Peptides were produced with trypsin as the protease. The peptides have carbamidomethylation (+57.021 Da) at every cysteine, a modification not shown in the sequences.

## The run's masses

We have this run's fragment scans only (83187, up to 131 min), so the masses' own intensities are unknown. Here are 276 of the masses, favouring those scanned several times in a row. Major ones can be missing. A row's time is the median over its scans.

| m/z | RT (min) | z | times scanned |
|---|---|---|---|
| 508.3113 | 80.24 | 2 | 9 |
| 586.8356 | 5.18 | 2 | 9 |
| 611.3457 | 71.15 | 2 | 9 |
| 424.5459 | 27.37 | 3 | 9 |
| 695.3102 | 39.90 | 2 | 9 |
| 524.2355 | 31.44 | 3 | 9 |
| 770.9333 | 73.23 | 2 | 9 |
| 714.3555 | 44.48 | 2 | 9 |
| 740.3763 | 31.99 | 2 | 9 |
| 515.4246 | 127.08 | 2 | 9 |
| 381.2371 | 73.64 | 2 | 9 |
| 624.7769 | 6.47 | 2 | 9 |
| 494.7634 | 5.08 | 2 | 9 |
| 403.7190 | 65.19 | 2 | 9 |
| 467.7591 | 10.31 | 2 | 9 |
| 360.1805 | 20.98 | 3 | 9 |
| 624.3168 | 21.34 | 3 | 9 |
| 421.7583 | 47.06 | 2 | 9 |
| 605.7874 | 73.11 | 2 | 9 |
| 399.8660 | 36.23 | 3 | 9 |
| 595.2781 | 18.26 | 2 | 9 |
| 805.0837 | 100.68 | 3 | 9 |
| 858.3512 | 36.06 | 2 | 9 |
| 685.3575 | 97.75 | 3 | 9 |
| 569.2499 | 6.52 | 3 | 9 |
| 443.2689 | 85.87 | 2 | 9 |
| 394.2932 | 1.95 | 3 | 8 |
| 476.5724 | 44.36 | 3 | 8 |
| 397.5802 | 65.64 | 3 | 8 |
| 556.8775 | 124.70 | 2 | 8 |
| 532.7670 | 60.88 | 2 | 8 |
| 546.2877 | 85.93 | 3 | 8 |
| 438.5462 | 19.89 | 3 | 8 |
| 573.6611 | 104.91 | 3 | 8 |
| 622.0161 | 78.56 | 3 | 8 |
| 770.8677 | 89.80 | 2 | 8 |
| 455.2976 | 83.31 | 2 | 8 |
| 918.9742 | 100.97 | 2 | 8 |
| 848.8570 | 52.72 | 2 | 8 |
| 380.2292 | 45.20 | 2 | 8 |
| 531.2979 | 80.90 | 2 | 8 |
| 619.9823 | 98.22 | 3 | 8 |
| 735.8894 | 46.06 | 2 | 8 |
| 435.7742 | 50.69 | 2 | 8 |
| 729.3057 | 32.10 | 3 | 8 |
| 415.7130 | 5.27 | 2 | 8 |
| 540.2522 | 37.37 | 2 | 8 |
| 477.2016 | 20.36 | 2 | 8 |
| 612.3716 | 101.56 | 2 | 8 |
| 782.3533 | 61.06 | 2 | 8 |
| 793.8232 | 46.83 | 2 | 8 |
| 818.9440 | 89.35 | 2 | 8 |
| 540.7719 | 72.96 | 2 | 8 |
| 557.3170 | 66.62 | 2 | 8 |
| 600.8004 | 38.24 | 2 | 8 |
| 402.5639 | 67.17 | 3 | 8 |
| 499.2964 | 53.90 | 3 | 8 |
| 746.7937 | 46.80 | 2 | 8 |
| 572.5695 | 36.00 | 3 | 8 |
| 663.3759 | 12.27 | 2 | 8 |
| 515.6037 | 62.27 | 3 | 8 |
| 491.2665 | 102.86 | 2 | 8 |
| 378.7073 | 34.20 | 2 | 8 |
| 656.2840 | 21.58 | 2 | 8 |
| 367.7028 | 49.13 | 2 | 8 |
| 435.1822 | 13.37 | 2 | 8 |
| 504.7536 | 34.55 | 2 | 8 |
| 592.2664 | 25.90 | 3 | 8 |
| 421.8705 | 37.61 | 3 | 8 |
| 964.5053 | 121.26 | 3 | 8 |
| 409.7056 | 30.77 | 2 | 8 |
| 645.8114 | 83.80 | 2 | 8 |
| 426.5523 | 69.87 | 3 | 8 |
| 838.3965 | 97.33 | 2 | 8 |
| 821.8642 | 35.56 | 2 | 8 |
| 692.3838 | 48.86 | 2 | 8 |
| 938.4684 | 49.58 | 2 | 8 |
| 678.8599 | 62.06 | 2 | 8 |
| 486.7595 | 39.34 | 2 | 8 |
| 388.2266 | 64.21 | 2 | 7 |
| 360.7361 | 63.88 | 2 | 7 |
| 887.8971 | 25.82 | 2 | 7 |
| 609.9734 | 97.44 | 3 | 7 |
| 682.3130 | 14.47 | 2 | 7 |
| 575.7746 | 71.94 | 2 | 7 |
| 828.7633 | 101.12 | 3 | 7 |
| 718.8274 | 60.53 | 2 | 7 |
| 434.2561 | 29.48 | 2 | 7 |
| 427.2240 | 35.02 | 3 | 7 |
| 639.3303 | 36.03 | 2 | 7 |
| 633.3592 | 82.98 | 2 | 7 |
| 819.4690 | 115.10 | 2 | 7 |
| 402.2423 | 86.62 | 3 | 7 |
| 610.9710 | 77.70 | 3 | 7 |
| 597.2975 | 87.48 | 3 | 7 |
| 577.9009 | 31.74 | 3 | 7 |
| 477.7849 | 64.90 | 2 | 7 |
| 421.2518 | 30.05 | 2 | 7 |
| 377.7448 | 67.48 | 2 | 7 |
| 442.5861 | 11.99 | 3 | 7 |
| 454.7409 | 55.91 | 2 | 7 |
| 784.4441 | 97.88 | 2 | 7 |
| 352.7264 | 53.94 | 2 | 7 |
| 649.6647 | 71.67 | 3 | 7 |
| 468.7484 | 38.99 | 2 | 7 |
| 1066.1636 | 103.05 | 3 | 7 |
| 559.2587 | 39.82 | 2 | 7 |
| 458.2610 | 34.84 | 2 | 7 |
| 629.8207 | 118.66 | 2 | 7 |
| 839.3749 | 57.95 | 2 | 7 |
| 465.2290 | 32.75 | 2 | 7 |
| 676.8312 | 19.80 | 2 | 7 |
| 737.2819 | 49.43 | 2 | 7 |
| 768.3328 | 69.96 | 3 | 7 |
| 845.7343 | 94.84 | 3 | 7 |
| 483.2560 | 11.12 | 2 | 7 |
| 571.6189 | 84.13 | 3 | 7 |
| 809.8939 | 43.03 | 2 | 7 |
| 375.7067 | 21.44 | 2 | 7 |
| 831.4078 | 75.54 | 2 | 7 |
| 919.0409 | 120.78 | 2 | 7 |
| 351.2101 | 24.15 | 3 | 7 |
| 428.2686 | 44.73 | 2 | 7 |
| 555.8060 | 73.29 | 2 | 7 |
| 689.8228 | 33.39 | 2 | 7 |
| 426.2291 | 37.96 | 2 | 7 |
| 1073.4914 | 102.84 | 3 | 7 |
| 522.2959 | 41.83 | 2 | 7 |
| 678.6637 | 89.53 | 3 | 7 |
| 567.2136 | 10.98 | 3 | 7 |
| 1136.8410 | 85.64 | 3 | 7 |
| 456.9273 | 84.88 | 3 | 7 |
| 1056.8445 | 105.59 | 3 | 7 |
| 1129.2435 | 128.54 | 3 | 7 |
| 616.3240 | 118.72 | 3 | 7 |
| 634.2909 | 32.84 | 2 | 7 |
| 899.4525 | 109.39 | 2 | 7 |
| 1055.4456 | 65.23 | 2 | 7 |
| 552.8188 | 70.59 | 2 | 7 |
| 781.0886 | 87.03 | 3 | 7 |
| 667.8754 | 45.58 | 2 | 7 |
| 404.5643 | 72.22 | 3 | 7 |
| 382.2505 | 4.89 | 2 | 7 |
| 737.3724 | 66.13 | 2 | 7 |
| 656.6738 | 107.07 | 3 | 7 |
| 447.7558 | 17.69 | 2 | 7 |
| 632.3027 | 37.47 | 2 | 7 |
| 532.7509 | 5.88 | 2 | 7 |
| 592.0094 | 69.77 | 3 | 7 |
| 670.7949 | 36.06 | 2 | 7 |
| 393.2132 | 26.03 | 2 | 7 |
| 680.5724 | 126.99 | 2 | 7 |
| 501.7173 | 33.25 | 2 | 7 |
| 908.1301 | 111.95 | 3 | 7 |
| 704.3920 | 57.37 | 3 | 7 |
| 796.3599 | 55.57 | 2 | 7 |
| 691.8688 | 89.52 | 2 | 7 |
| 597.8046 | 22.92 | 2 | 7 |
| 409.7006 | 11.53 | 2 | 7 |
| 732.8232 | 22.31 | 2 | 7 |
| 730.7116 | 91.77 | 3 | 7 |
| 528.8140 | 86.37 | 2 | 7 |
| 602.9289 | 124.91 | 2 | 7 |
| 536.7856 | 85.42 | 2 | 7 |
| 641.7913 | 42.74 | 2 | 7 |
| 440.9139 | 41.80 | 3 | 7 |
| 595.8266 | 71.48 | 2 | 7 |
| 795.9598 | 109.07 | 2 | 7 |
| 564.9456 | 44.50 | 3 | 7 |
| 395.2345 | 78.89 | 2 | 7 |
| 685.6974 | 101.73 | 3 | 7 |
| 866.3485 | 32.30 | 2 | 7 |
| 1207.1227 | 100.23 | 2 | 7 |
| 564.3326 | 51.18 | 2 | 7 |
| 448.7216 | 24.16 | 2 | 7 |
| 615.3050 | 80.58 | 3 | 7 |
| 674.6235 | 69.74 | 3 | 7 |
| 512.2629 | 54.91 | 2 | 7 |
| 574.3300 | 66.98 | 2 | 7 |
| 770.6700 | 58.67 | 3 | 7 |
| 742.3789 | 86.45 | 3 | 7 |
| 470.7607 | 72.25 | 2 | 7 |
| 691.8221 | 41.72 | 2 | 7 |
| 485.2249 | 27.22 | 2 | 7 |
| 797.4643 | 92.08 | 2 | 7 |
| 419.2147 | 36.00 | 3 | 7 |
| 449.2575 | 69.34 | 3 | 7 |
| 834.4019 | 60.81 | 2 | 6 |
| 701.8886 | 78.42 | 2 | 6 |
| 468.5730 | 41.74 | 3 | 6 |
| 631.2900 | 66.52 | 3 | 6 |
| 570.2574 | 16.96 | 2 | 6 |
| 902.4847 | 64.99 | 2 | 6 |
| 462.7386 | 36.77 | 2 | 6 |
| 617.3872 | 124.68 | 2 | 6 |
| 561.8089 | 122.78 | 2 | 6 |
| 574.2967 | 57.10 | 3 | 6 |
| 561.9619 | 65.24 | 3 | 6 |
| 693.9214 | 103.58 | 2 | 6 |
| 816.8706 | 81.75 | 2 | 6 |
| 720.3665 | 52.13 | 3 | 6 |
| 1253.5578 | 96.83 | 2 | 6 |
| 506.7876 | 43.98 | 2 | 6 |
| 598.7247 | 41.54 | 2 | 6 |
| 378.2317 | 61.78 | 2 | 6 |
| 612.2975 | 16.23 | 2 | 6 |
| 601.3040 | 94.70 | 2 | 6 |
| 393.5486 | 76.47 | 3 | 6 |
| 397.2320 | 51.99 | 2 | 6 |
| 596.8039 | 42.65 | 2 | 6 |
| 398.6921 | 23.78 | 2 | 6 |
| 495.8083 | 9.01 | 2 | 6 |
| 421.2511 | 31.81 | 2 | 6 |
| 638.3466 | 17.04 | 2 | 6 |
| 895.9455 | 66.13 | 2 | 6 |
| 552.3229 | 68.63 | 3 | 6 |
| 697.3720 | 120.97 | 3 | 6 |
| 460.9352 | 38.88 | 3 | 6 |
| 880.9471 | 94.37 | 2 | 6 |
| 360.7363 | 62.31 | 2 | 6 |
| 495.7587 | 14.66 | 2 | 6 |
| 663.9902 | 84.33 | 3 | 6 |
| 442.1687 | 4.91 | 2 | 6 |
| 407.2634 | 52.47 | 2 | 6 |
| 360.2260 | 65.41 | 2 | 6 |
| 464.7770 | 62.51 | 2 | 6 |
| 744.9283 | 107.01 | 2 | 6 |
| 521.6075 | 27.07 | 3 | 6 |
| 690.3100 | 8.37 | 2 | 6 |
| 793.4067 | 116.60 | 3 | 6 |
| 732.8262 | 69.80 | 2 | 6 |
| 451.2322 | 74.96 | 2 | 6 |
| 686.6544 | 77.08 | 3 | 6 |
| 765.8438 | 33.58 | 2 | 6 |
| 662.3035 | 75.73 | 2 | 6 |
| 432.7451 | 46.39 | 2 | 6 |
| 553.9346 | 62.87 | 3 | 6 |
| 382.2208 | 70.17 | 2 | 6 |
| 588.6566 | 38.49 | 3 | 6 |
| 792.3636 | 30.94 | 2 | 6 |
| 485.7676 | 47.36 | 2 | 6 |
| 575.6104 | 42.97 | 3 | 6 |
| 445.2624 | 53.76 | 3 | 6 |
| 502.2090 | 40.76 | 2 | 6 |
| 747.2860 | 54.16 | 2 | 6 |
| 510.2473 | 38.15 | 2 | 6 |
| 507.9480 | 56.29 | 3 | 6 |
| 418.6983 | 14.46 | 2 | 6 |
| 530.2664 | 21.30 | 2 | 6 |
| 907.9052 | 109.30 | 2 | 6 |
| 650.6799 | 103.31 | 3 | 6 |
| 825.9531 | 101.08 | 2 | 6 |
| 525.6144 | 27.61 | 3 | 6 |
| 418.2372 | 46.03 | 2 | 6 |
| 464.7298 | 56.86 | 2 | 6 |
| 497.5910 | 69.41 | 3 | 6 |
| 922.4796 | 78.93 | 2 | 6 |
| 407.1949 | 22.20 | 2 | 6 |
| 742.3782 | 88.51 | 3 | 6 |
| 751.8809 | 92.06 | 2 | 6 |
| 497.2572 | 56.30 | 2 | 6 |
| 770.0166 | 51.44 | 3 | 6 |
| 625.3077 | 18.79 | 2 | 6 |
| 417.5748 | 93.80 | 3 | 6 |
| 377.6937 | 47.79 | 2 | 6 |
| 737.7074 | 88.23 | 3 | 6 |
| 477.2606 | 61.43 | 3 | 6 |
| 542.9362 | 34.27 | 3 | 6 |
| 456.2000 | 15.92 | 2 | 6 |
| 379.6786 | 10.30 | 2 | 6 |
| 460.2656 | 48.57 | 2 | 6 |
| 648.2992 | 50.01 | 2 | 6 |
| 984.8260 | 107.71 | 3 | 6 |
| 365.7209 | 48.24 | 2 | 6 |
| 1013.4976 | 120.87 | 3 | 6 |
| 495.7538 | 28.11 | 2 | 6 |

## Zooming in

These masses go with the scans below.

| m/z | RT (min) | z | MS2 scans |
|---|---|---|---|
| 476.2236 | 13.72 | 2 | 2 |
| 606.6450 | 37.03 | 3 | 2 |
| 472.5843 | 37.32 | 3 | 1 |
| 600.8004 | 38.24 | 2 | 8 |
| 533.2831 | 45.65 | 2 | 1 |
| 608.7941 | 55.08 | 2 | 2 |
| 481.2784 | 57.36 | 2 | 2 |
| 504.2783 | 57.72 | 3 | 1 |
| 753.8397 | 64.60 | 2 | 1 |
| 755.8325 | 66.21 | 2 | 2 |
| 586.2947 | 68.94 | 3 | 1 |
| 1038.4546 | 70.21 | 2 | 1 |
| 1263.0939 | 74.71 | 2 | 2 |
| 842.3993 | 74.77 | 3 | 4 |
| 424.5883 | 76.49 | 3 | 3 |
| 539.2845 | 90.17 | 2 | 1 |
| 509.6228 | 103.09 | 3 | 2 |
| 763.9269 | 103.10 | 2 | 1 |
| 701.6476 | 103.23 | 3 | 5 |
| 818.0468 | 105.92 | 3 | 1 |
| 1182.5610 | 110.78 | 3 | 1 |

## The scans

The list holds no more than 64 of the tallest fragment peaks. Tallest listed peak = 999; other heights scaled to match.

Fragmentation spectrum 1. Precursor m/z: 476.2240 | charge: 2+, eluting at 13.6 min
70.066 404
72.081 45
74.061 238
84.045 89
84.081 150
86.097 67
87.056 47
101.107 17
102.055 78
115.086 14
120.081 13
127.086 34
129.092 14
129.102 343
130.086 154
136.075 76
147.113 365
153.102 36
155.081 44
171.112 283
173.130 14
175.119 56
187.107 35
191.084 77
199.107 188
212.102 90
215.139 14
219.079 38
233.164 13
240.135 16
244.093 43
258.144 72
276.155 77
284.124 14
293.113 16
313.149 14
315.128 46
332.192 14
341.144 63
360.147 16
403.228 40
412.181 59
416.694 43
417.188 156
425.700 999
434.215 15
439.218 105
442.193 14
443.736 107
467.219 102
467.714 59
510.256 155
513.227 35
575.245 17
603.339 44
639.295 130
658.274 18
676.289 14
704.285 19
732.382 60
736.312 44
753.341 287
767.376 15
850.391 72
Marked peaks: 147.113 (y1 +K), 276.155 (y2 +E), 439.218 (y3 +Y), 510.256 (y4 +A), 212.102 (b2 +NP), 341.144 (b3 +E), 442.193 (b4 +T), 513.227 (b5 +A), 676.289 (b6 +Y), 129.102 (y1-H2O), 130.086 (y1-NH3), 258.144 (y2-H2O), 87.056 (a1), 313.149 (a3), 467.219 (p-H2O^2), 467.714 (p-NH3^2), 70.066 (immonium P), 74.061 (immonium T), 84.045 (immonium E-H2O), 84.081 (immonium K-NH3), 101.107 (immonium K), 102.055 (immonium E), 136.075 (immonium Y)
Proposed sequence: NPETAYEK 0.85

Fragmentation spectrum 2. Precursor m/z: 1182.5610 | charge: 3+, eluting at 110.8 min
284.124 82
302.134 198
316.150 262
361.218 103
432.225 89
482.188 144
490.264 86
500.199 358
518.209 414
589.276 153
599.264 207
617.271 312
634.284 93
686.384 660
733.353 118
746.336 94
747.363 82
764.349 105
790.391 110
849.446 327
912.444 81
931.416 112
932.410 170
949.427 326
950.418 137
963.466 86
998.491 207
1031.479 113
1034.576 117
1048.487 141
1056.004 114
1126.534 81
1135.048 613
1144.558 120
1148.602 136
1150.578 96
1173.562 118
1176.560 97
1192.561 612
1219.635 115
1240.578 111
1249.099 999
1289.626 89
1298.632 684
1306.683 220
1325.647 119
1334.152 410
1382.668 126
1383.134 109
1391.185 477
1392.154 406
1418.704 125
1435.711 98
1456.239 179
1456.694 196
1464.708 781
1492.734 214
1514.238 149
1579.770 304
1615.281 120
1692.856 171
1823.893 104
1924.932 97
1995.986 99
Marked peaks: 361.218 (y3 +SVR), 490.264 (y4 +E), 686.384 (y6 +PV), 849.446 (y7 +Y), 1034.576 (y9 +GK), 1148.602 (y10 +N), 1219.635 (y11 +A), 1306.683 (y12 +S), 1435.711 (y13 +E), 1492.734 (y14 +G), 1579.770 (y15 +S), 790.391 (y15^2), 1692.856 (y16 +L), 1823.893 (y17 +M), 912.444 (y17^2), 1924.932 (y18 +T), 1995.986 (y19 +A), 998.491 (y19^2), 1056.004 (y20^2 +D), 1135.048 (y22^2 +GT), 1192.561 (y23^2 +D), 1249.099 (y24^2 +I), 1298.632 (y25^2 +V), 1334.152 (y26^2 +A), 1391.185 (y27^2 +N), 1464.708 (y28^2 +F), 1514.238 (y29^2 +V), 1615.281 (y31^2 +SD), 316.150 (b3 +SEV), 518.209 (b5 +SD), 617.271 (b6 +V), 764.349 (b7 +F), 949.427 (b9 +NA), 1048.487 (b10 +V), 1289.626 (y12-NH3), 1418.704 (y13-NH3), 1126.534 (y22-NH3^2), 1240.578 (y24-NH3^2), 1325.647 (y26-NH3^2), 1382.668 (y27-NH3^2), 500.199 (b5-H2O), 599.264 (b6-H2O), 746.336 (b7-H2O), 931.416 (b9-H2O), 932.410 (b9-NH3), 1031.479 (b10-NH3), 1144.558 (b11-NH3), 1176.560 (p-NH3^3), 284.124 (int(VSD-H2O)), 302.134 (int(VSD)), 432.225 (int(VFNA))
Proposed sequence: SEVSDVFNAVIDGTDATMLSGESANGKYPVESVR via the M+1 peak 0.99

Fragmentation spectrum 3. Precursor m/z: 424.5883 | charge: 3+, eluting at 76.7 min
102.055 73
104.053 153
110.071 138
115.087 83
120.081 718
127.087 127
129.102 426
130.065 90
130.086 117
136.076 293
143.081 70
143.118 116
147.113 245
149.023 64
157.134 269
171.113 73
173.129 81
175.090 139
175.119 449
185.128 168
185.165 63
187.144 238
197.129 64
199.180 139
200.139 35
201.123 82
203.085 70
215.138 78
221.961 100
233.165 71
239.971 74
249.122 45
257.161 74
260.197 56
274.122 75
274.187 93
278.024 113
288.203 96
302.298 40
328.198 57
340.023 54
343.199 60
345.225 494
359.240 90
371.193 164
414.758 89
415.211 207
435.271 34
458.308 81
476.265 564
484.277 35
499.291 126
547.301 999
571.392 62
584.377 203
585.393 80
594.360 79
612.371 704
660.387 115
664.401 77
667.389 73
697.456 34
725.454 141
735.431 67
Marked peaks: 175.119 (y1 +R), 274.187 (y2 +V), 345.225 (y3 +A), 476.265 (y4 +M), 547.301 (y5 +A), 660.387 (y6 +I), 499.291 (b5), 612.371 (b6 +L), 725.454 (b7 +I), 257.161 (y2-NH3), 328.198 (y3-NH3), 594.360 (b6-H2O), 584.377 (a6), 697.456 (a7), 274.122 (int(AMA)), 371.193 (int(IAEG)), 102.055 (immonium E), 104.053 (immonium M)
Proposed sequence: KIAEGLIAMAVR 0.99

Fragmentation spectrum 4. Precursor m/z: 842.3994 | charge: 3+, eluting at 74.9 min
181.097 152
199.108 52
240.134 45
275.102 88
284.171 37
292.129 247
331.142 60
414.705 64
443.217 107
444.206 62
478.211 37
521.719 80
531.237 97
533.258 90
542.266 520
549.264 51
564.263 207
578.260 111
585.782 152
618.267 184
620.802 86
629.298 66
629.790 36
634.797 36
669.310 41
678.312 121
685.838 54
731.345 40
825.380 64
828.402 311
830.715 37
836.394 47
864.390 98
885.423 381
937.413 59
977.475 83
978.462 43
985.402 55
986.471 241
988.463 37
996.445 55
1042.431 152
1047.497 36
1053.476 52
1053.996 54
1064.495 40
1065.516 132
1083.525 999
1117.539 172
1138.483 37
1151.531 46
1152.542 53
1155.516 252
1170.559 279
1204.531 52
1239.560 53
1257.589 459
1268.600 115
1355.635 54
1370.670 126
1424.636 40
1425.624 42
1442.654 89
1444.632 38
Marked peaks: 284.171 (y2 +HK), 444.206 (y3 +C), 531.237 (y4 +S), 618.267 (y5 +S), 731.345 (y6 +L), 828.402 (y7 +P), 414.705 (y7^2), 885.423 (y8 +G), 443.217 (y8^2), 986.471 (y9 +T), 1083.525 (y10 +P), 542.266 (y10^2), 1170.559 (y11 +S), 585.782 (y11^2), 1257.589 (y12 +S), 629.298 (y12^2), 1370.670 (y13 +L), 685.838 (y13^2), 1053.476 (y19^2), 1117.539 (y20^2 +K), 292.129 (b2 +YQ), 549.264 (b4 +KE), 678.312 (b5 +E), 825.380 (b6 +F), 985.402 (b7 +C), 1042.431 (b8 +G), 521.719 (b8^2), 1155.516 (b9 +L), 578.260 (b9^2), 1268.600 (b10 +L), 634.797 (b10^2), 1355.635 (b11 +S), 1442.654 (b12 +S), 1065.516 (y10-H2O), 533.258 (y10-H2O^2), 1152.542 (y11-H2O), 1239.560 (y12-H2O), 275.102 (b2-NH3), 331.142 (b5-NH3^2), 1138.483 (b9-NH3), 669.310 (b11-H2O^2), 1424.636 (b12-H2O), 1425.624 (b12-NH3), 836.394 (p-H2O^3), 181.097 (int(PT-H2O)), 199.108 (int(PT)), 478.211 (int(FCGL))
Proposed sequence: YQKEEFCGLLSSPTGPLSSCHK 0.99

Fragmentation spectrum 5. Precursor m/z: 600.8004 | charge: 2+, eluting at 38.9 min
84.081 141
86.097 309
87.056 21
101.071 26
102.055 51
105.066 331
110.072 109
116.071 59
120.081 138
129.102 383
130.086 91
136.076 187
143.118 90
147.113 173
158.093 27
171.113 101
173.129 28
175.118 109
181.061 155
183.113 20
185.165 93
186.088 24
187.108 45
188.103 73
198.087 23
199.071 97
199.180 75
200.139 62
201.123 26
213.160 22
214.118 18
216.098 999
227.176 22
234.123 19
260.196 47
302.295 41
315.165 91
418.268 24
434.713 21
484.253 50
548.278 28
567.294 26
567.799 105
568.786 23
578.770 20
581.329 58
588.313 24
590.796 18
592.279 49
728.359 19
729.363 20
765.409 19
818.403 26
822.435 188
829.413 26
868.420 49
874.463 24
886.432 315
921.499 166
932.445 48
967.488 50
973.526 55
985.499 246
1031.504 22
Marked peaks: 147.113 (y1 +K), 260.196 (y2 +L), 418.268 (y4 +GT), 581.329 (y5 +Y), 728.359 (y6 +M(ox)), 829.413 (y7 +T), 886.432 (y8 +G), 985.499 (y9 +V), 216.098 (b2 +SQ), 315.165 (b3 +V), 129.102 (y1-H2O), 130.086 (y1-NH3), 765.409 (y7-CH4SO), 822.435 (y8-CH4SO), 868.420 (y8-H2O), 434.713 (y8-H2O^2), 921.499 (y9-CH4SO), 967.488 (y9-H2O), 484.253 (y9-H2O^2), 548.278 (y10-H2O^2), 198.087 (b2-H2O), 199.071 (b2-NH3), 188.103 (a2), 592.279 (p-NH3^2), 84.081 (immonium K-NH3), 86.097 (immonium L/I), 101.071 (immonium Q), 136.076 (immonium Y)
Proposed sequence: SQVGTM(ox)YGTLK 0.99

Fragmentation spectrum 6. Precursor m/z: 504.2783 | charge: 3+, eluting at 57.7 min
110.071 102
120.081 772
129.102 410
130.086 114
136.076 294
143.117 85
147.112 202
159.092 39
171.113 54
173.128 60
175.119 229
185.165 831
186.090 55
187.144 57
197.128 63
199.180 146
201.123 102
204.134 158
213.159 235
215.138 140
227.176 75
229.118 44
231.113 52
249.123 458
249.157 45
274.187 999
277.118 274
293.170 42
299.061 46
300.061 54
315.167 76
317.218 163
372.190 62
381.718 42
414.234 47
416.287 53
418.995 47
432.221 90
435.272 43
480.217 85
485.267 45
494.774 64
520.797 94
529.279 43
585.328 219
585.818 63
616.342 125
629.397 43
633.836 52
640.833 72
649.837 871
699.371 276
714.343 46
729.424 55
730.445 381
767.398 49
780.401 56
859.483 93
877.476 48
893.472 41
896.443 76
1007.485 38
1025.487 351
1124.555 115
Marked peaks: 175.119 (y1 +R), 274.187 (y2 +V), 293.170 (y5^2 +PVD), 414.234 (y7^2 +EL), 520.797 (y9^2 +GR), 649.837 (y11^2 +EE), 699.371 (y12^2 +V), 213.159 (b2 +LV), 372.190 (y3-NH3), 640.833 (y11-H2O^2), 185.165 (a2)
Proposed sequence: LVEEGRELPVDVR 0.99
Probably co-isolated: FETNVVIGK (2+), giving 147.112 (y1), 204.134 (y2), 277.118 (b2), 317.218 (y3), 416.287 (y4), 629.397 (y6), 730.445 (y7), 859.483 (y8)

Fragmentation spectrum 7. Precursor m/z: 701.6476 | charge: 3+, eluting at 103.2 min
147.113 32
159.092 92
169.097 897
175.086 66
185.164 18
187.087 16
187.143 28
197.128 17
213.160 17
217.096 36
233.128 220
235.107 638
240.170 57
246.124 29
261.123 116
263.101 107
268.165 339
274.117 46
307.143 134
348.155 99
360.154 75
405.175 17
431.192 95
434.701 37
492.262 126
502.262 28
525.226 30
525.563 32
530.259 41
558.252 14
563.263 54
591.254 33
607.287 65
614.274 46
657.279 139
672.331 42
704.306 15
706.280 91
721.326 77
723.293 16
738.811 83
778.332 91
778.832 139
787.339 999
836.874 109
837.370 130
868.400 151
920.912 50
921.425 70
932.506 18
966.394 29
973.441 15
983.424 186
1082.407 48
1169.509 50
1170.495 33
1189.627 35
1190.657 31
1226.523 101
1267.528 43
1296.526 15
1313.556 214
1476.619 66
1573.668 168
Marked peaks: 147.113 (y1 +K), 307.143 (y2 +C), 492.262 (y4 +GK), 607.287 (y5 +D), 721.326 (y6 +N), 868.400 (y7 +F), 434.701 (y7^2), 983.424 (y8 +D), 1169.509 (y9 +W), 1226.523 (y10 +G), 1313.556 (y11 +S), 657.279 (y11^2), 1476.619 (y12 +Y), 738.811 (y12^2), 1573.668 (y13 +P), 787.339 (y13^2), 836.874 (y14^2 +V), 920.912 (y16^2 +PA), 263.101 (b2 +DF), 360.154 (b3 +P), 431.192 (b4 +A), 530.259 (b5 +V), 704.306 (y6-NH3), 966.394 (y8-NH3), 1296.526 (y11-NH3), 778.332 (y13-H2O^2), 778.832 (y13-NH3^2), 235.107 (a2), 502.262 (a5), 169.097 (int(PA)), 197.128 (int(VP)), 233.128 (int(PY-CO)), 261.123 (int(PY)), 268.165 (int(PAV)), 348.155 (int(PYS)), 405.175 (int(PYSG)), 591.254 (int(PYSGW)), 706.280 (int(PYSGWD)), 159.092 (immonium W), 837.370 (y14^2 iso1)
Proposed sequence: DFPAVPYSGWDFNDGKCK 0.99

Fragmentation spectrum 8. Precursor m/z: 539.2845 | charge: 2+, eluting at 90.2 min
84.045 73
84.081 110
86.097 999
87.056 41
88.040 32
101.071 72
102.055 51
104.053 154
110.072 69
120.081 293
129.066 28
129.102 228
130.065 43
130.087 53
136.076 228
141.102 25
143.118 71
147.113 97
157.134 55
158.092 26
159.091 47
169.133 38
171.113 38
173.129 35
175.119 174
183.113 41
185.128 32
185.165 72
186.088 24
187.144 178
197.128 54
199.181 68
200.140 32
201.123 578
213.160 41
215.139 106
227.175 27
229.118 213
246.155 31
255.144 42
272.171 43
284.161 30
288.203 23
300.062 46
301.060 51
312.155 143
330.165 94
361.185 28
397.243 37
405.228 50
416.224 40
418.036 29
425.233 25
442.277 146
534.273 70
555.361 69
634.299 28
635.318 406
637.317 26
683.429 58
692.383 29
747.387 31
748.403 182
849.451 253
Marked peaks: 175.119 (y1 +R), 405.228 (y3 +MV), 534.273 (y4 +E), 635.318 (y5 +T), 748.403 (y6 +I), 849.451 (y7 +T), 425.233 (y7^2), 229.118 (b2 +DL), 330.165 (b3 +T), 158.092 (y1-NH3), 416.224 (y7-H2O^2), 312.155 (b3-H2O), 88.040 (a1), 201.123 (a2), 187.144 (int(LT-CO)), 197.128 (int(LT-H2O)), 215.139 (int(LT)), 84.045 (immonium E-H2O), 86.097 (immonium L/I), 102.055 (immonium E), 104.053 (immonium M)
Proposed sequence: DLTITEMVR 0.99

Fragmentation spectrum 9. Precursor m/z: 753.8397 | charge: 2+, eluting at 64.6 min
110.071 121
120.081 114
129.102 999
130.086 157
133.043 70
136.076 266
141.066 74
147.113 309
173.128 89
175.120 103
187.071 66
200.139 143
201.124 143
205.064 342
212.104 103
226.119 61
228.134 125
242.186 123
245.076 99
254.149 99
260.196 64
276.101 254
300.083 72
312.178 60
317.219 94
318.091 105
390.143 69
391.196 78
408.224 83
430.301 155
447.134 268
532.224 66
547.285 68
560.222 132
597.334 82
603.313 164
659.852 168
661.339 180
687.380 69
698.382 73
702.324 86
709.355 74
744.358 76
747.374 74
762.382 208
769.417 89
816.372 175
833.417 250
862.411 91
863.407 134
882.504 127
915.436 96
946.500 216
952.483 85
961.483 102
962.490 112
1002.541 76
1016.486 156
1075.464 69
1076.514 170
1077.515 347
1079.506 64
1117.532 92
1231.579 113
Marked peaks: 147.113 (y1 +K), 408.224 (y3 +NF), 702.324 (y5 +FM(ox)), 816.372 (y6 +N), 915.436 (y7 +V), 1016.486 (y8 +T), 1117.532 (y9 +T), 1231.579 (y10 +N), 205.064 (b2 +M(ox)G), 276.101 (b3 +A), 390.143 (b4 +N), 129.102 (y1-H2O), 130.086 (y1-NH3), 391.196 (y3-NH3), 952.483 (y8-CH4SO), 141.066 (b2-CH4SO), 212.104 (b3-CH4SO), 120.081 (immonium F)
Proposed sequence: M(ox)GANTTVNFM(ox)NFK 0.99
Probably co-isolated: ADLKDVDDSDLGLK (2+), giving 187.071 (b2), 260.196 (y2), 317.219 (y3), 430.301 (y4), 862.411 (y8), 961.483 (y9), 1076.514 (y10)

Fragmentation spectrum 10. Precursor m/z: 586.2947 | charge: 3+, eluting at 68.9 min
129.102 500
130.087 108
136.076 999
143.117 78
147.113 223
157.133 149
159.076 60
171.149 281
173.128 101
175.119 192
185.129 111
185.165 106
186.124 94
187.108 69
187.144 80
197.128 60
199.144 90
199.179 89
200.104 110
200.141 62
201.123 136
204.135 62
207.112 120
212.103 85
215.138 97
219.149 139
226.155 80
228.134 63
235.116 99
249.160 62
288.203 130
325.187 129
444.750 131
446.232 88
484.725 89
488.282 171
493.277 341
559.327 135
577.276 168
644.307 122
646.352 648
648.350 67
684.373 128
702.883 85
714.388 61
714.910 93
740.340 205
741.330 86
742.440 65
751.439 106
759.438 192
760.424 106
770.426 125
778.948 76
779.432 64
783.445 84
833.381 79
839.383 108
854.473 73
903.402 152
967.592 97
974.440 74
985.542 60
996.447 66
Marked peaks: 147.113 (y1 +K), 446.232 (y4 +NNA), 577.276 (y5 +M), 740.340 (y6 +Y), 903.402 (y7 +Y), 974.440 (y8 +A), 200.104 (b2 +AQ), 684.373 (b6), 854.473 (b8 +VA), 129.102 (y1-H2O), 130.087 (y1-NH3), 200.141 (y2-H2O), 201.123 (y2-NH3), 136.076 (immonium Y)
Proposed sequence: AQLKDQVAYYMNNAK 0.99

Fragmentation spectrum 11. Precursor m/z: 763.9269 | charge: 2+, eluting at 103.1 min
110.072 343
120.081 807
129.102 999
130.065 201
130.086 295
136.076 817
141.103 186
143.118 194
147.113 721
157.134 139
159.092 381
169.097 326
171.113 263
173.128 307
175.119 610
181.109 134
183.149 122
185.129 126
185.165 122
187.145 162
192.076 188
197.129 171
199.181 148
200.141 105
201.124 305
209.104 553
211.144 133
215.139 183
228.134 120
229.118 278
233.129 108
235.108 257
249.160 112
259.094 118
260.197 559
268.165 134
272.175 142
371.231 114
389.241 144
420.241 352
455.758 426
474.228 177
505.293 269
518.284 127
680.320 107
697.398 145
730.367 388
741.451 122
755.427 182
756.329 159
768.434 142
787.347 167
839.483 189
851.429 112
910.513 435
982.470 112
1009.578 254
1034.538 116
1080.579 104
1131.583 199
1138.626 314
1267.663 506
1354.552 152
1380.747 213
Marked peaks: 147.113 (y1 +K), 260.197 (y2 +L), 389.241 (y3 +E), 518.284 (y4 +E), 697.398 (b7), 768.434 (b8 +A), 839.483 (b9 +A), 420.241 (b9^2), 910.513 (b10 +A), 455.758 (b10^2), 1009.578 (b11 +V), 505.293 (b11^2), 1138.626 (b12 +E), 1267.663 (b13 +E), 1380.747 (b14 +L), 129.102 (y1-H2O), 130.086 (y1-NH3), 371.231 (y3-H2O), 755.427 (p-NH3^2)
Proposed sequence: RGIEAAVAAAVEELK 0.90

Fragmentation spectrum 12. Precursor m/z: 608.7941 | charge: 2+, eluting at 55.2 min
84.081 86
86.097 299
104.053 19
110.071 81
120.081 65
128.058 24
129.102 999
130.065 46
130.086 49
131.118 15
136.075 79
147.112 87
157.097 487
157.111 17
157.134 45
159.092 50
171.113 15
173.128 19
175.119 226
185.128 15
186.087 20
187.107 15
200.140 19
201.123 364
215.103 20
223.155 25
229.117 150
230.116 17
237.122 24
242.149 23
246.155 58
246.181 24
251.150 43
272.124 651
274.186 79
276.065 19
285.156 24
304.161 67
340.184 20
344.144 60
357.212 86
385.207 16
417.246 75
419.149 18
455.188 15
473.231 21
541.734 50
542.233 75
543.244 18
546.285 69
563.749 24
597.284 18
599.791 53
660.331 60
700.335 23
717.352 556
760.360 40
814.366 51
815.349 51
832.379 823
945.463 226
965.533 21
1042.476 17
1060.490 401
Marked peaks: 175.119 (y1 +R), 417.246 (y3 +VE(me)), 546.285 (y4 +E), 660.331 (y5 +N), 717.352 (y6 +G), 832.379 (y7 +D), 945.463 (y8 +L), 473.231 (y8^2), 1060.490 (y9 +D), 157.097 (b2 +GV), 272.124 (b3 +D), 385.207 (b4 +L), 1042.476 (b10), 814.366 (y7-H2O), 815.349 (y7-NH3), 129.102 (a2), 357.212 (a4), 599.791 (p-H2O^2), 187.107 (int(VD-CO)), 201.123 (int(DL-CO)), 215.103 (int(VD)), 229.117 (int(DL)), 344.144 (int(DLD)), 86.097 (immonium L/I)
Proposed sequence: GVDLDGNEVE(me)R 0.55

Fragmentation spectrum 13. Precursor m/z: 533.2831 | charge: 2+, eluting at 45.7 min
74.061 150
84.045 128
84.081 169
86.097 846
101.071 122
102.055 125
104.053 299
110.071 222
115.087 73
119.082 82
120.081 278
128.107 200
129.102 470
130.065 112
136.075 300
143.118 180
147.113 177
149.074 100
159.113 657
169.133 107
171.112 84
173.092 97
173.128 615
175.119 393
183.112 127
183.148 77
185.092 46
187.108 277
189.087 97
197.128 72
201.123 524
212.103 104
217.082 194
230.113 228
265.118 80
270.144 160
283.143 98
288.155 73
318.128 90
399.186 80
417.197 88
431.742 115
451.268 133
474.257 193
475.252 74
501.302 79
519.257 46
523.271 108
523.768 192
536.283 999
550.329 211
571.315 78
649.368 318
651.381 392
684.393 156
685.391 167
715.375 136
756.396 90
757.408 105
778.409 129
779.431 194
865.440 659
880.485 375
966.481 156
Marked peaks: 175.119 (y1 +R), 536.283 (y4 +PYT), 649.368 (y5 +I), 778.409 (y6 +E), 865.440 (y7 +S), 966.481 (y8 +T), 201.123 (b2 +VT), 288.155 (b3 +S), 417.197 (b4 +E), 519.257 (y4-NH3), 183.112 (b2-H2O), 270.144 (b3-H2O), 399.186 (b4-H2O), 173.128 (a2), 189.087 (int(TS)), 217.082 (int(SE)), 265.118 (int(YT)), 318.128 (int(TSE)), 475.252 (int(IPYT)), 74.061 (immonium T), 84.045 (immonium E-H2O), 86.097 (immonium L/I), 102.055 (immonium E), 136.075 (immonium Y)
Proposed sequence: VTSEIPYTR 0.99

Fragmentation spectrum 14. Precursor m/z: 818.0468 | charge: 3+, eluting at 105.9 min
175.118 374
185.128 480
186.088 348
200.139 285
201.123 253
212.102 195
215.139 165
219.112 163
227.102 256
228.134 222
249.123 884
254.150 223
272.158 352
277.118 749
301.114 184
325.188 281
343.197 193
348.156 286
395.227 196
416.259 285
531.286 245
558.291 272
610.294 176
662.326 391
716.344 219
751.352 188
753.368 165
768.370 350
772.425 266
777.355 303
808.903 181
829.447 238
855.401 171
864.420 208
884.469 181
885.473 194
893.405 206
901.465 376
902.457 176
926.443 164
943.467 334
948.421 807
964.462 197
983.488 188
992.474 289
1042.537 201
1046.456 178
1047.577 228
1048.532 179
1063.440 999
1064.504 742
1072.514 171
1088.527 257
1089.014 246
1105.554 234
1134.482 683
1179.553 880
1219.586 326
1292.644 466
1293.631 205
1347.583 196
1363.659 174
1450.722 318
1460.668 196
Marked peaks: 175.118 (y1 +R), 416.259 (y3 +QL), 531.286 (y4 +D), 662.326 (y5 +M), 777.355 (y6 +D), 948.421 (y8 +GN), 1063.440 (y9 +D), 1134.482 (y10 +A), 1347.583 (y12 +NV), 1460.668 (y13 +I), 1088.527 (y19^2), 277.118 (b2 +FE), 348.156 (b3 +A), 893.405 (b7), 992.474 (b8 +V), 1105.554 (b9 +I), 1219.586 (b10 +N), 610.294 (b10^2), 249.123 (a2)
Proposed sequence: FEAFNFHVINVADGNDMDQLR 0.99
Probably co-isolated: LASALDYETLYTFK (2+), giving 185.128 (b2), 272.158 (b3), 343.197 (b4), 395.227 (y3), 558.291 (y4), 772.425 (y6), 901.465 (y7), 964.462 (b9), 1179.553 (y9), 1292.644 (y10)

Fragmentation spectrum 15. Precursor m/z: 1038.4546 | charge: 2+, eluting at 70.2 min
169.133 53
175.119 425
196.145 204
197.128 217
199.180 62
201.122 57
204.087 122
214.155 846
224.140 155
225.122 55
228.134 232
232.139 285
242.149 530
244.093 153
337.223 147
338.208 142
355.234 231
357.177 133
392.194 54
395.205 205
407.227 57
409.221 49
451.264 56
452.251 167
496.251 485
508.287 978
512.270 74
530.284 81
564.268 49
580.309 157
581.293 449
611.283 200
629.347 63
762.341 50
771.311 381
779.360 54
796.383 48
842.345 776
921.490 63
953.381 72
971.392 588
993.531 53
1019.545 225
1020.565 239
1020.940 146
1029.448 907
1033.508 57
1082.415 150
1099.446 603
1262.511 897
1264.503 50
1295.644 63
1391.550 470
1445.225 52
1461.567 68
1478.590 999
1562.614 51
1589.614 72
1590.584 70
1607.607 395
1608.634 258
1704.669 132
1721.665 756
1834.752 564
Marked peaks: 175.119 (y1 +R), 232.139 (y2 +G), 395.205 (y3 +Y), 496.251 (y4 +T), 611.283 (y5 +D), 771.311 (y6 +C), 842.345 (y7 +A), 971.392 (y8 +E), 1099.446 (y9 +Q), 1262.511 (y10 +Y), 1391.550 (y11 +E), 1478.590 (y12 +S), 1721.665 (y14 +NE), 1834.752 (y15 +L), 242.149 (b2 +QI), 355.234 (b3 +L), 953.381 (y8-H2O), 1082.415 (y9-NH3), 1461.567 (y12-NH3), 1589.614 (y13-H2O), 1590.584 (y13-NH3), 224.140 (b2-H2O), 225.122 (b2-NH3), 337.223 (b3-H2O), 338.208 (b3-NH3), 451.264 (b4-H2O), 452.251 (b4-NH3), 580.309 (b5-H2O), 581.293 (b5-NH3), 796.383 (b7-H2O), 214.155 (a2), 1029.448 (p-H2O^2), 228.134 (int(LN)), 244.093 (int(NE)), 357.177 (int(LNE))
Proposed sequence: QILNESEYQEACDTYGR 0.99

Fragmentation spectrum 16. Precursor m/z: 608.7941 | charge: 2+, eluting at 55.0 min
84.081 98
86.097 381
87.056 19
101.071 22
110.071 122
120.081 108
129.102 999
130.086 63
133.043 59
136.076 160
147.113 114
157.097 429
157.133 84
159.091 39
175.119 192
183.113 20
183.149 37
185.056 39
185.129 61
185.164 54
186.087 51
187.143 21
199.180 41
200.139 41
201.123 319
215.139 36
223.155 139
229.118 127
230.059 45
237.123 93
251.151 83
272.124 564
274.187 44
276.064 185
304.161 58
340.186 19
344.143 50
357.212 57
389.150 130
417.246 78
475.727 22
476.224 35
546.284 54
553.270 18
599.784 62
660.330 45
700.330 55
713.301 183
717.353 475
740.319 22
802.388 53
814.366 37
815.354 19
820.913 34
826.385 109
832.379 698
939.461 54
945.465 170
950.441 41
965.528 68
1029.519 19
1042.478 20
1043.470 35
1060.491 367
Marked peaks: 175.119 (y1 +R), 417.246 (y3 +VE(me)), 546.284 (y4 +E), 660.330 (y5 +N), 717.353 (y6 +G), 832.379 (y7 +D), 945.465 (y8 +L), 1060.491 (y9 +D), 157.097 (b2 +GV), 272.124 (b3 +D), 1042.478 (b10), 700.330 (y6-NH3), 814.366 (y7-H2O), 815.354 (y7-NH3), 1043.470 (y9-NH3), 129.102 (a2), 599.784 (p-H2O^2), 201.123 (int(DL-CO)), 229.118 (int(DL)), 344.143 (int(DLD)), 86.097 (immonium L/I), 87.056 (immonium N)
Proposed sequence: GVDLDGNEVE(me)R 0.55 or GVDLDGNE(me)VER 0.05

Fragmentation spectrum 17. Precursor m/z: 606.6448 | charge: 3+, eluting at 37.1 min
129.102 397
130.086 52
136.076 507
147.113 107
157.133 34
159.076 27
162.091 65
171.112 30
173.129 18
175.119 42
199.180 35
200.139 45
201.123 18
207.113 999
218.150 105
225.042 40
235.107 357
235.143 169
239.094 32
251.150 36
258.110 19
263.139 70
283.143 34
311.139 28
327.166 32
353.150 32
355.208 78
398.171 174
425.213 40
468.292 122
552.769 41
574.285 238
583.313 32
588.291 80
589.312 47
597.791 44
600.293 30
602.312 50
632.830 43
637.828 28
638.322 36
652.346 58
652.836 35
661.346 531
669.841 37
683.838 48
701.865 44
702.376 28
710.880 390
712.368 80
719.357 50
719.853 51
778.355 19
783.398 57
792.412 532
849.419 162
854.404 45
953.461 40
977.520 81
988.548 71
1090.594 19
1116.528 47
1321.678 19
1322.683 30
Marked peaks: 147.113 (y1 +K), 218.150 (y2 +A), 355.208 (y3 +H), 468.292 (y4 +I), 583.313 (y5 +D), 712.368 (y6 +E), 849.419 (y7 +H), 425.213 (y7^2), 977.520 (y8 +K), 1090.594 (y9 +I), 632.830 (y11^2 +SS), 1321.678 (y12 +G), 661.346 (y12^2), 710.880 (y13^2 +V), 792.412 (y14^2 +Y), 235.107 (b2 +SF), 398.171 (b3 +Y), 129.102 (y1-H2O), 130.086 (y1-NH3), 200.139 (y2-H2O), 201.123 (y2-NH3), 652.346 (y12-H2O^2), 652.836 (y12-NH3^2), 783.398 (y14-H2O^2), 207.113 (a2), 235.143 (int(YV-CO)), 251.150 (int(IH)), 263.139 (int(YV)), 283.143 (int(FY-CO)), 311.139 (int(FY)), 136.076 (immonium Y)
Proposed sequence: SFYVGSSIKHEDIHAK 0.99

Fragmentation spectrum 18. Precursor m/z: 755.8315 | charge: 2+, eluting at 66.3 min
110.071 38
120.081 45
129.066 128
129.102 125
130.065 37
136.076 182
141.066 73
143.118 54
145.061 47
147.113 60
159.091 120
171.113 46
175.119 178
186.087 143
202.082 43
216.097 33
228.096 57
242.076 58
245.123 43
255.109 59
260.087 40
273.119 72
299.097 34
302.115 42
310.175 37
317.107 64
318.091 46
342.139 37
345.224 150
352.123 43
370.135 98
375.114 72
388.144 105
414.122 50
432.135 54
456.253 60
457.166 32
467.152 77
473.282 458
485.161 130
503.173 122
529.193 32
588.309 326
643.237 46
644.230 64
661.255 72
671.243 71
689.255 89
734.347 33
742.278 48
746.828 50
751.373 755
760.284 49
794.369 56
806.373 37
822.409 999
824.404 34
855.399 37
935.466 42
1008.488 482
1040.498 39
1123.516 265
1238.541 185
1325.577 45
Marked peaks: 175.119 (y1 +R), 345.224 (y3 +GI), 473.282 (y4 +Q), 588.309 (y5 +D), 751.373 (y6 +Y), 822.409 (y7 +A), 1008.488 (y8 +W), 1123.516 (y9 +D), 1238.541 (y10 +D), 1325.577 (y11 +S), 129.066 (b2 +AG), 186.087 (b3 +G), 273.119 (b4 +S), 388.144 (b5 +D), 503.173 (b6 +D), 689.255 (b7 +W), 760.284 (b8 +A), 456.253 (y4-NH3), 734.347 (y6-NH3), 255.109 (b4-H2O), 370.135 (b5-H2O), 485.161 (b6-H2O), 671.243 (b7-H2O), 742.278 (b8-H2O), 245.123 (a4), 661.255 (a7), 746.828 (p-H2O^2), 143.118 (int(GI-CO)), 145.061 (int(GS)), 171.113 (int(GI)), 202.082 (int(GGS)), 242.076 (int(GSD-H2O)), 260.087 (int(GSD)), 302.115 (int(DW)), 317.107 (int(GGSD)), 318.091 (int(SDD)), 375.114 (int(GSDD)), 136.076 (immonium Y), 159.091 (immonium W)
Proposed sequence: AGGSDDWAYDQGIR 0.99

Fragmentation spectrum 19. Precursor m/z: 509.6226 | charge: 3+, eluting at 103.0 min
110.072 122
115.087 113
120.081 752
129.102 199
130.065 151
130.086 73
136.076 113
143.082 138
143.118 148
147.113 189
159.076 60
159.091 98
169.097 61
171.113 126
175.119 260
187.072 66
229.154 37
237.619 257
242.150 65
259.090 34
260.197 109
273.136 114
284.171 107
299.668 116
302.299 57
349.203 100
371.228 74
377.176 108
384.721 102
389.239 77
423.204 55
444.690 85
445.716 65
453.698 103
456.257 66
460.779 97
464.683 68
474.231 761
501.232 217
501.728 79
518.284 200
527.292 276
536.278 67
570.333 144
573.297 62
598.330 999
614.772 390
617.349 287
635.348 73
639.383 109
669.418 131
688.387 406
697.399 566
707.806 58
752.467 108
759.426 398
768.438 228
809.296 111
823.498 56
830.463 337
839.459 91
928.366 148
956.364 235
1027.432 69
The same neutral mass as scan 11, in a different charge state and at about the same time. The peaks in common include that scan's b7, b8, y1, y2, y3 and y4.
Marked peaks: 147.113 (y1 +K), 260.197 (y2 +L), 389.239 (y3 +E), 518.284 (y4 +E), 617.349 (y5 +V), 688.387 (y6 +A), 759.426 (y7 +A), 830.463 (y8 +A), 456.257 (b4), 527.292 (b5 +A), 598.330 (b6 +A), 299.668 (b6^2), 697.399 (b7 +V), 349.203 (b7^2), 768.438 (b8 +A), 384.721 (b8^2), 129.102 (y1-H2O), 130.086 (y1-NH3), 371.228 (y3-H2O), 570.333 (a6), 115.087 (int(AA-CO)), 143.082 (int(AA)), 143.118 (int(GI-CO)), 171.113 (int(GI)), 242.150 (int(AAV)), 259.090 (int(EE))
Proposed sequence: RGIEAAVAAAVEELK 0.99

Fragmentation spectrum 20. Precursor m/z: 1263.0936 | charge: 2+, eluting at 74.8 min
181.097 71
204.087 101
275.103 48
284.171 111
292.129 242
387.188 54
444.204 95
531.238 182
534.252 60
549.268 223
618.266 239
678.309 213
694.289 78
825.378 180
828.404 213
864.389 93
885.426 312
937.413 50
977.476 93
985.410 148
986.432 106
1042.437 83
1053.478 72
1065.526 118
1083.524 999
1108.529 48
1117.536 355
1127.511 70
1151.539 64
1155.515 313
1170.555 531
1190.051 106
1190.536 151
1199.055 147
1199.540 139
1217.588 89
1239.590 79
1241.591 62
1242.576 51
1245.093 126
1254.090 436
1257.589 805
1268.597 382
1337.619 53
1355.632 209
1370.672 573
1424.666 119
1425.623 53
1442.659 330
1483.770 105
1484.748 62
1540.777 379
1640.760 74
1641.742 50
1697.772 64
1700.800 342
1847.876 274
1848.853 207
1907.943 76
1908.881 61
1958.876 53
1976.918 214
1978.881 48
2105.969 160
The same neutral mass as scan 4, in a different charge state and at about the same time. Recurring here: that scan's y7, y8, y10, y11, y12, y13, y19^2 and y20^2.
Marked peaks: 284.171 (y2 +HK), 444.204 (y3 +C), 531.238 (y4 +S), 618.266 (y5 +S), 828.404 (y7 +PL), 885.426 (y8 +G), 1083.524 (y10 +PT), 1170.555 (y11 +S), 1257.589 (y12 +S), 1370.672 (y13 +L), 1483.770 (y14 +L), 1540.777 (y15 +G), 1700.800 (y16 +C), 1847.876 (y17 +F), 1976.918 (y18 +E), 2105.969 (y19 +E), 1053.478 (y19^2), 1117.536 (y20^2 +K), 292.129 (b2 +YQ), 549.268 (b4 +KE), 678.309 (b5 +E), 825.378 (b6 +F), 985.410 (b7 +C), 1042.437 (b8 +G), 1155.515 (b9 +L), 1268.597 (b10 +L), 1355.632 (b11 +S), 1442.659 (b12 +S), 1640.760 (b14 +PT), 1697.772 (b15 +G), 1907.943 (b17 +PL), 1190.051 (b21^2), 1065.526 (y10-H2O), 1239.590 (y12-H2O), 1108.529 (y20-H2O^2), 275.103 (b2-NH3), 1337.619 (b11-H2O), 1424.666 (b12-H2O), 1425.623 (b12-NH3), 1127.511 (a9), 1254.090 (p-H2O^2), 387.188 (int(KEE)), 534.252 (int(KEEF))
Proposed sequence: YQKEEFCGLLSSPTGPLSSCHK 0.99

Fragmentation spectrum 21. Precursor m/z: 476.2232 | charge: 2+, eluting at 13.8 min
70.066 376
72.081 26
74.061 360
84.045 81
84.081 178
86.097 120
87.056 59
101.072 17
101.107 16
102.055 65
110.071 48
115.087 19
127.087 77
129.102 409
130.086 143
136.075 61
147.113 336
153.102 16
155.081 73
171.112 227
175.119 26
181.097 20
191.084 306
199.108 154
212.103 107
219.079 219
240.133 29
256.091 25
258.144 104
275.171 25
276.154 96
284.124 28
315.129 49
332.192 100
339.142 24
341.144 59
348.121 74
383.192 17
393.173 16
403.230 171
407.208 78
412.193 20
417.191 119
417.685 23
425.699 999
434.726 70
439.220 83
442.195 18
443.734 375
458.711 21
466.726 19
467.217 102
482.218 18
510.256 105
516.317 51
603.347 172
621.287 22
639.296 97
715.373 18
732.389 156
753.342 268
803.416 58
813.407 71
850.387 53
Same precursor as scan 1 and at about the same time. The peaks in common include scan 1's b2, b3, b4, y1, y2, y3 and y4.
Marked peaks: 147.113 (y1 +K), 276.154 (y2 +E), 439.220 (y3 +Y), 510.256 (y4 +A), 212.103 (b2 +NP), 341.144 (b3 +E), 442.195 (b4 +T), 129.102 (y1-H2O), 130.086 (y1-NH3), 258.144 (y2-H2O), 87.056 (a1), 467.217 (p-H2O^2), 70.066 (immonium P), 74.061 (immonium T), 84.045 (immonium E-H2O), 84.081 (immonium K-NH3), 101.107 (immonium K), 102.055 (immonium E), 136.075 (immonium Y)
Proposed sequence: NPETAYEK 0.85

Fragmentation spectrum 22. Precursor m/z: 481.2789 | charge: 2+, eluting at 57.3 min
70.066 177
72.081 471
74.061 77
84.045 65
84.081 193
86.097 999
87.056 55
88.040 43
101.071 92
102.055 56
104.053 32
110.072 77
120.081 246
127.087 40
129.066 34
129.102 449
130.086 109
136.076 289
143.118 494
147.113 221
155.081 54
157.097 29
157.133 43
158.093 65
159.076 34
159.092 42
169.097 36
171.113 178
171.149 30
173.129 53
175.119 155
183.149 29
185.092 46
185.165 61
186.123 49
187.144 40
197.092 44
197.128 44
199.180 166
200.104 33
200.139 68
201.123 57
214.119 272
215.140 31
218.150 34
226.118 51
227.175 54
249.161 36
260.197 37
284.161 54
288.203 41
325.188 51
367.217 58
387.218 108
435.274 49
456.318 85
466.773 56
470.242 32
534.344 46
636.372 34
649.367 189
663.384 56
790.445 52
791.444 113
Marked peaks: 175.119 (y1 +R), 288.203 (y2 +I), 435.274 (y3 +F), 534.344 (y4 +V), 663.384 (y5 +E), 791.444 (y6 +Q), 171.113 (b2 +AV), 158.093 (y1-NH3), 387.218 (y6-H2O^2), 143.118 (a2), 72.081 (immonium V), 84.045 (immonium E-H2O), 86.097 (immonium L/I), 101.071 (immonium Q), 102.055 (immonium E), 120.081 (immonium F)
Proposed sequence: AVQEVFIR 0.80

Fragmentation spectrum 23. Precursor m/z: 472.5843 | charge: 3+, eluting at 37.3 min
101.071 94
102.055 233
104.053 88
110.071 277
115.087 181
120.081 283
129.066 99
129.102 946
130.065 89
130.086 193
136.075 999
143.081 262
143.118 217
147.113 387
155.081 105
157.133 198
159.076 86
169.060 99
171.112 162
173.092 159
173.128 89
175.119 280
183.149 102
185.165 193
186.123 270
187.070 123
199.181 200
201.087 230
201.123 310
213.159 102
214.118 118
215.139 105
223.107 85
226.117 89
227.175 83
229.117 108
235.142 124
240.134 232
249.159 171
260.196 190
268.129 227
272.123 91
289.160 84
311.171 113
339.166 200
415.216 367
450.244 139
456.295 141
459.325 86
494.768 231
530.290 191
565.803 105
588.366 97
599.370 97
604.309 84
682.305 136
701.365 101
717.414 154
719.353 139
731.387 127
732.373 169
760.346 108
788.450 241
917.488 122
Marked peaks: 147.113 (y1 +K), 459.325 (y4 +IKA), 588.366 (y5 +E), 717.414 (y6 +E), 788.450 (y7 +A), 917.488 (y8 +E), 494.768 (y9^2 +A), 530.290 (y10^2 +A), 565.803 (y11^2 +A), 187.070 (b2 +EG), 129.102 (y1-H2O), 130.086 (y1-NH3), 201.123 (y2-NH3), 450.244 (y8-H2O^2), 169.060 (b2-H2O), 268.129 (b3-H2O), 339.166 (b4-H2O), 102.055 (a1), 159.076 (a2), 214.118 (int(AAA)), 272.123 (int(AAE))
Proposed sequence: EGVAAAEAEEIKAK 0.99

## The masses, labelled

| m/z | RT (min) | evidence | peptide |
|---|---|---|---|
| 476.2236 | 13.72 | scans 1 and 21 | NPETAYEK |
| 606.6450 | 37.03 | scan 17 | SFYVGSSIKHEDIHAK |
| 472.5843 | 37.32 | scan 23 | EGVAAAEAEEIKAK |
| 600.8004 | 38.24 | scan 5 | SQVGTM(ox)YGTLK |
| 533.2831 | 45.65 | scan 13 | VTSEIPYTR |
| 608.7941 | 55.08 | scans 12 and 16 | GVDLDGNEVE(me)R (uncertain) |
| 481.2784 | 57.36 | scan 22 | AVQEVFIR (uncertain) |
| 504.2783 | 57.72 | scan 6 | LVEEGRELPVDVR |
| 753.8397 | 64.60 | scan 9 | M(ox)GANTTVNFM(ox)NFK |
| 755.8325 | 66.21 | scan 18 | AGGSDDWAYDQGIR |
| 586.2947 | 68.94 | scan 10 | AQLKDQVAYYMNNAK |
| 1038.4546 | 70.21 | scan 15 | QILNESEYQEACDTYGR |
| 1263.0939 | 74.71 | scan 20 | YQKEEFCGLLSSPTGPLSSCHK |
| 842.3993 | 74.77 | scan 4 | YQKEEFCGLLSSPTGPLSSCHK |
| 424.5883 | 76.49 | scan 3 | KIAEGLIAMAVR |
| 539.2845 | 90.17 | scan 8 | DLTITEMVR |
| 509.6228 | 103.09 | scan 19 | RGIEAAVAAAVEELK |
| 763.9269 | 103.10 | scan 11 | RGIEAAVAAAVEELK |
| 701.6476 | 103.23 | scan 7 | DFPAVPYSGWDFNDGKCK |
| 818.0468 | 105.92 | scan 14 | FEAFNFHVINVADGNDMDQLR |
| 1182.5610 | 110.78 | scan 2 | SEVSDVFNAVIDGTDATMLSGESANGKYPVESVR via the M+1 peak |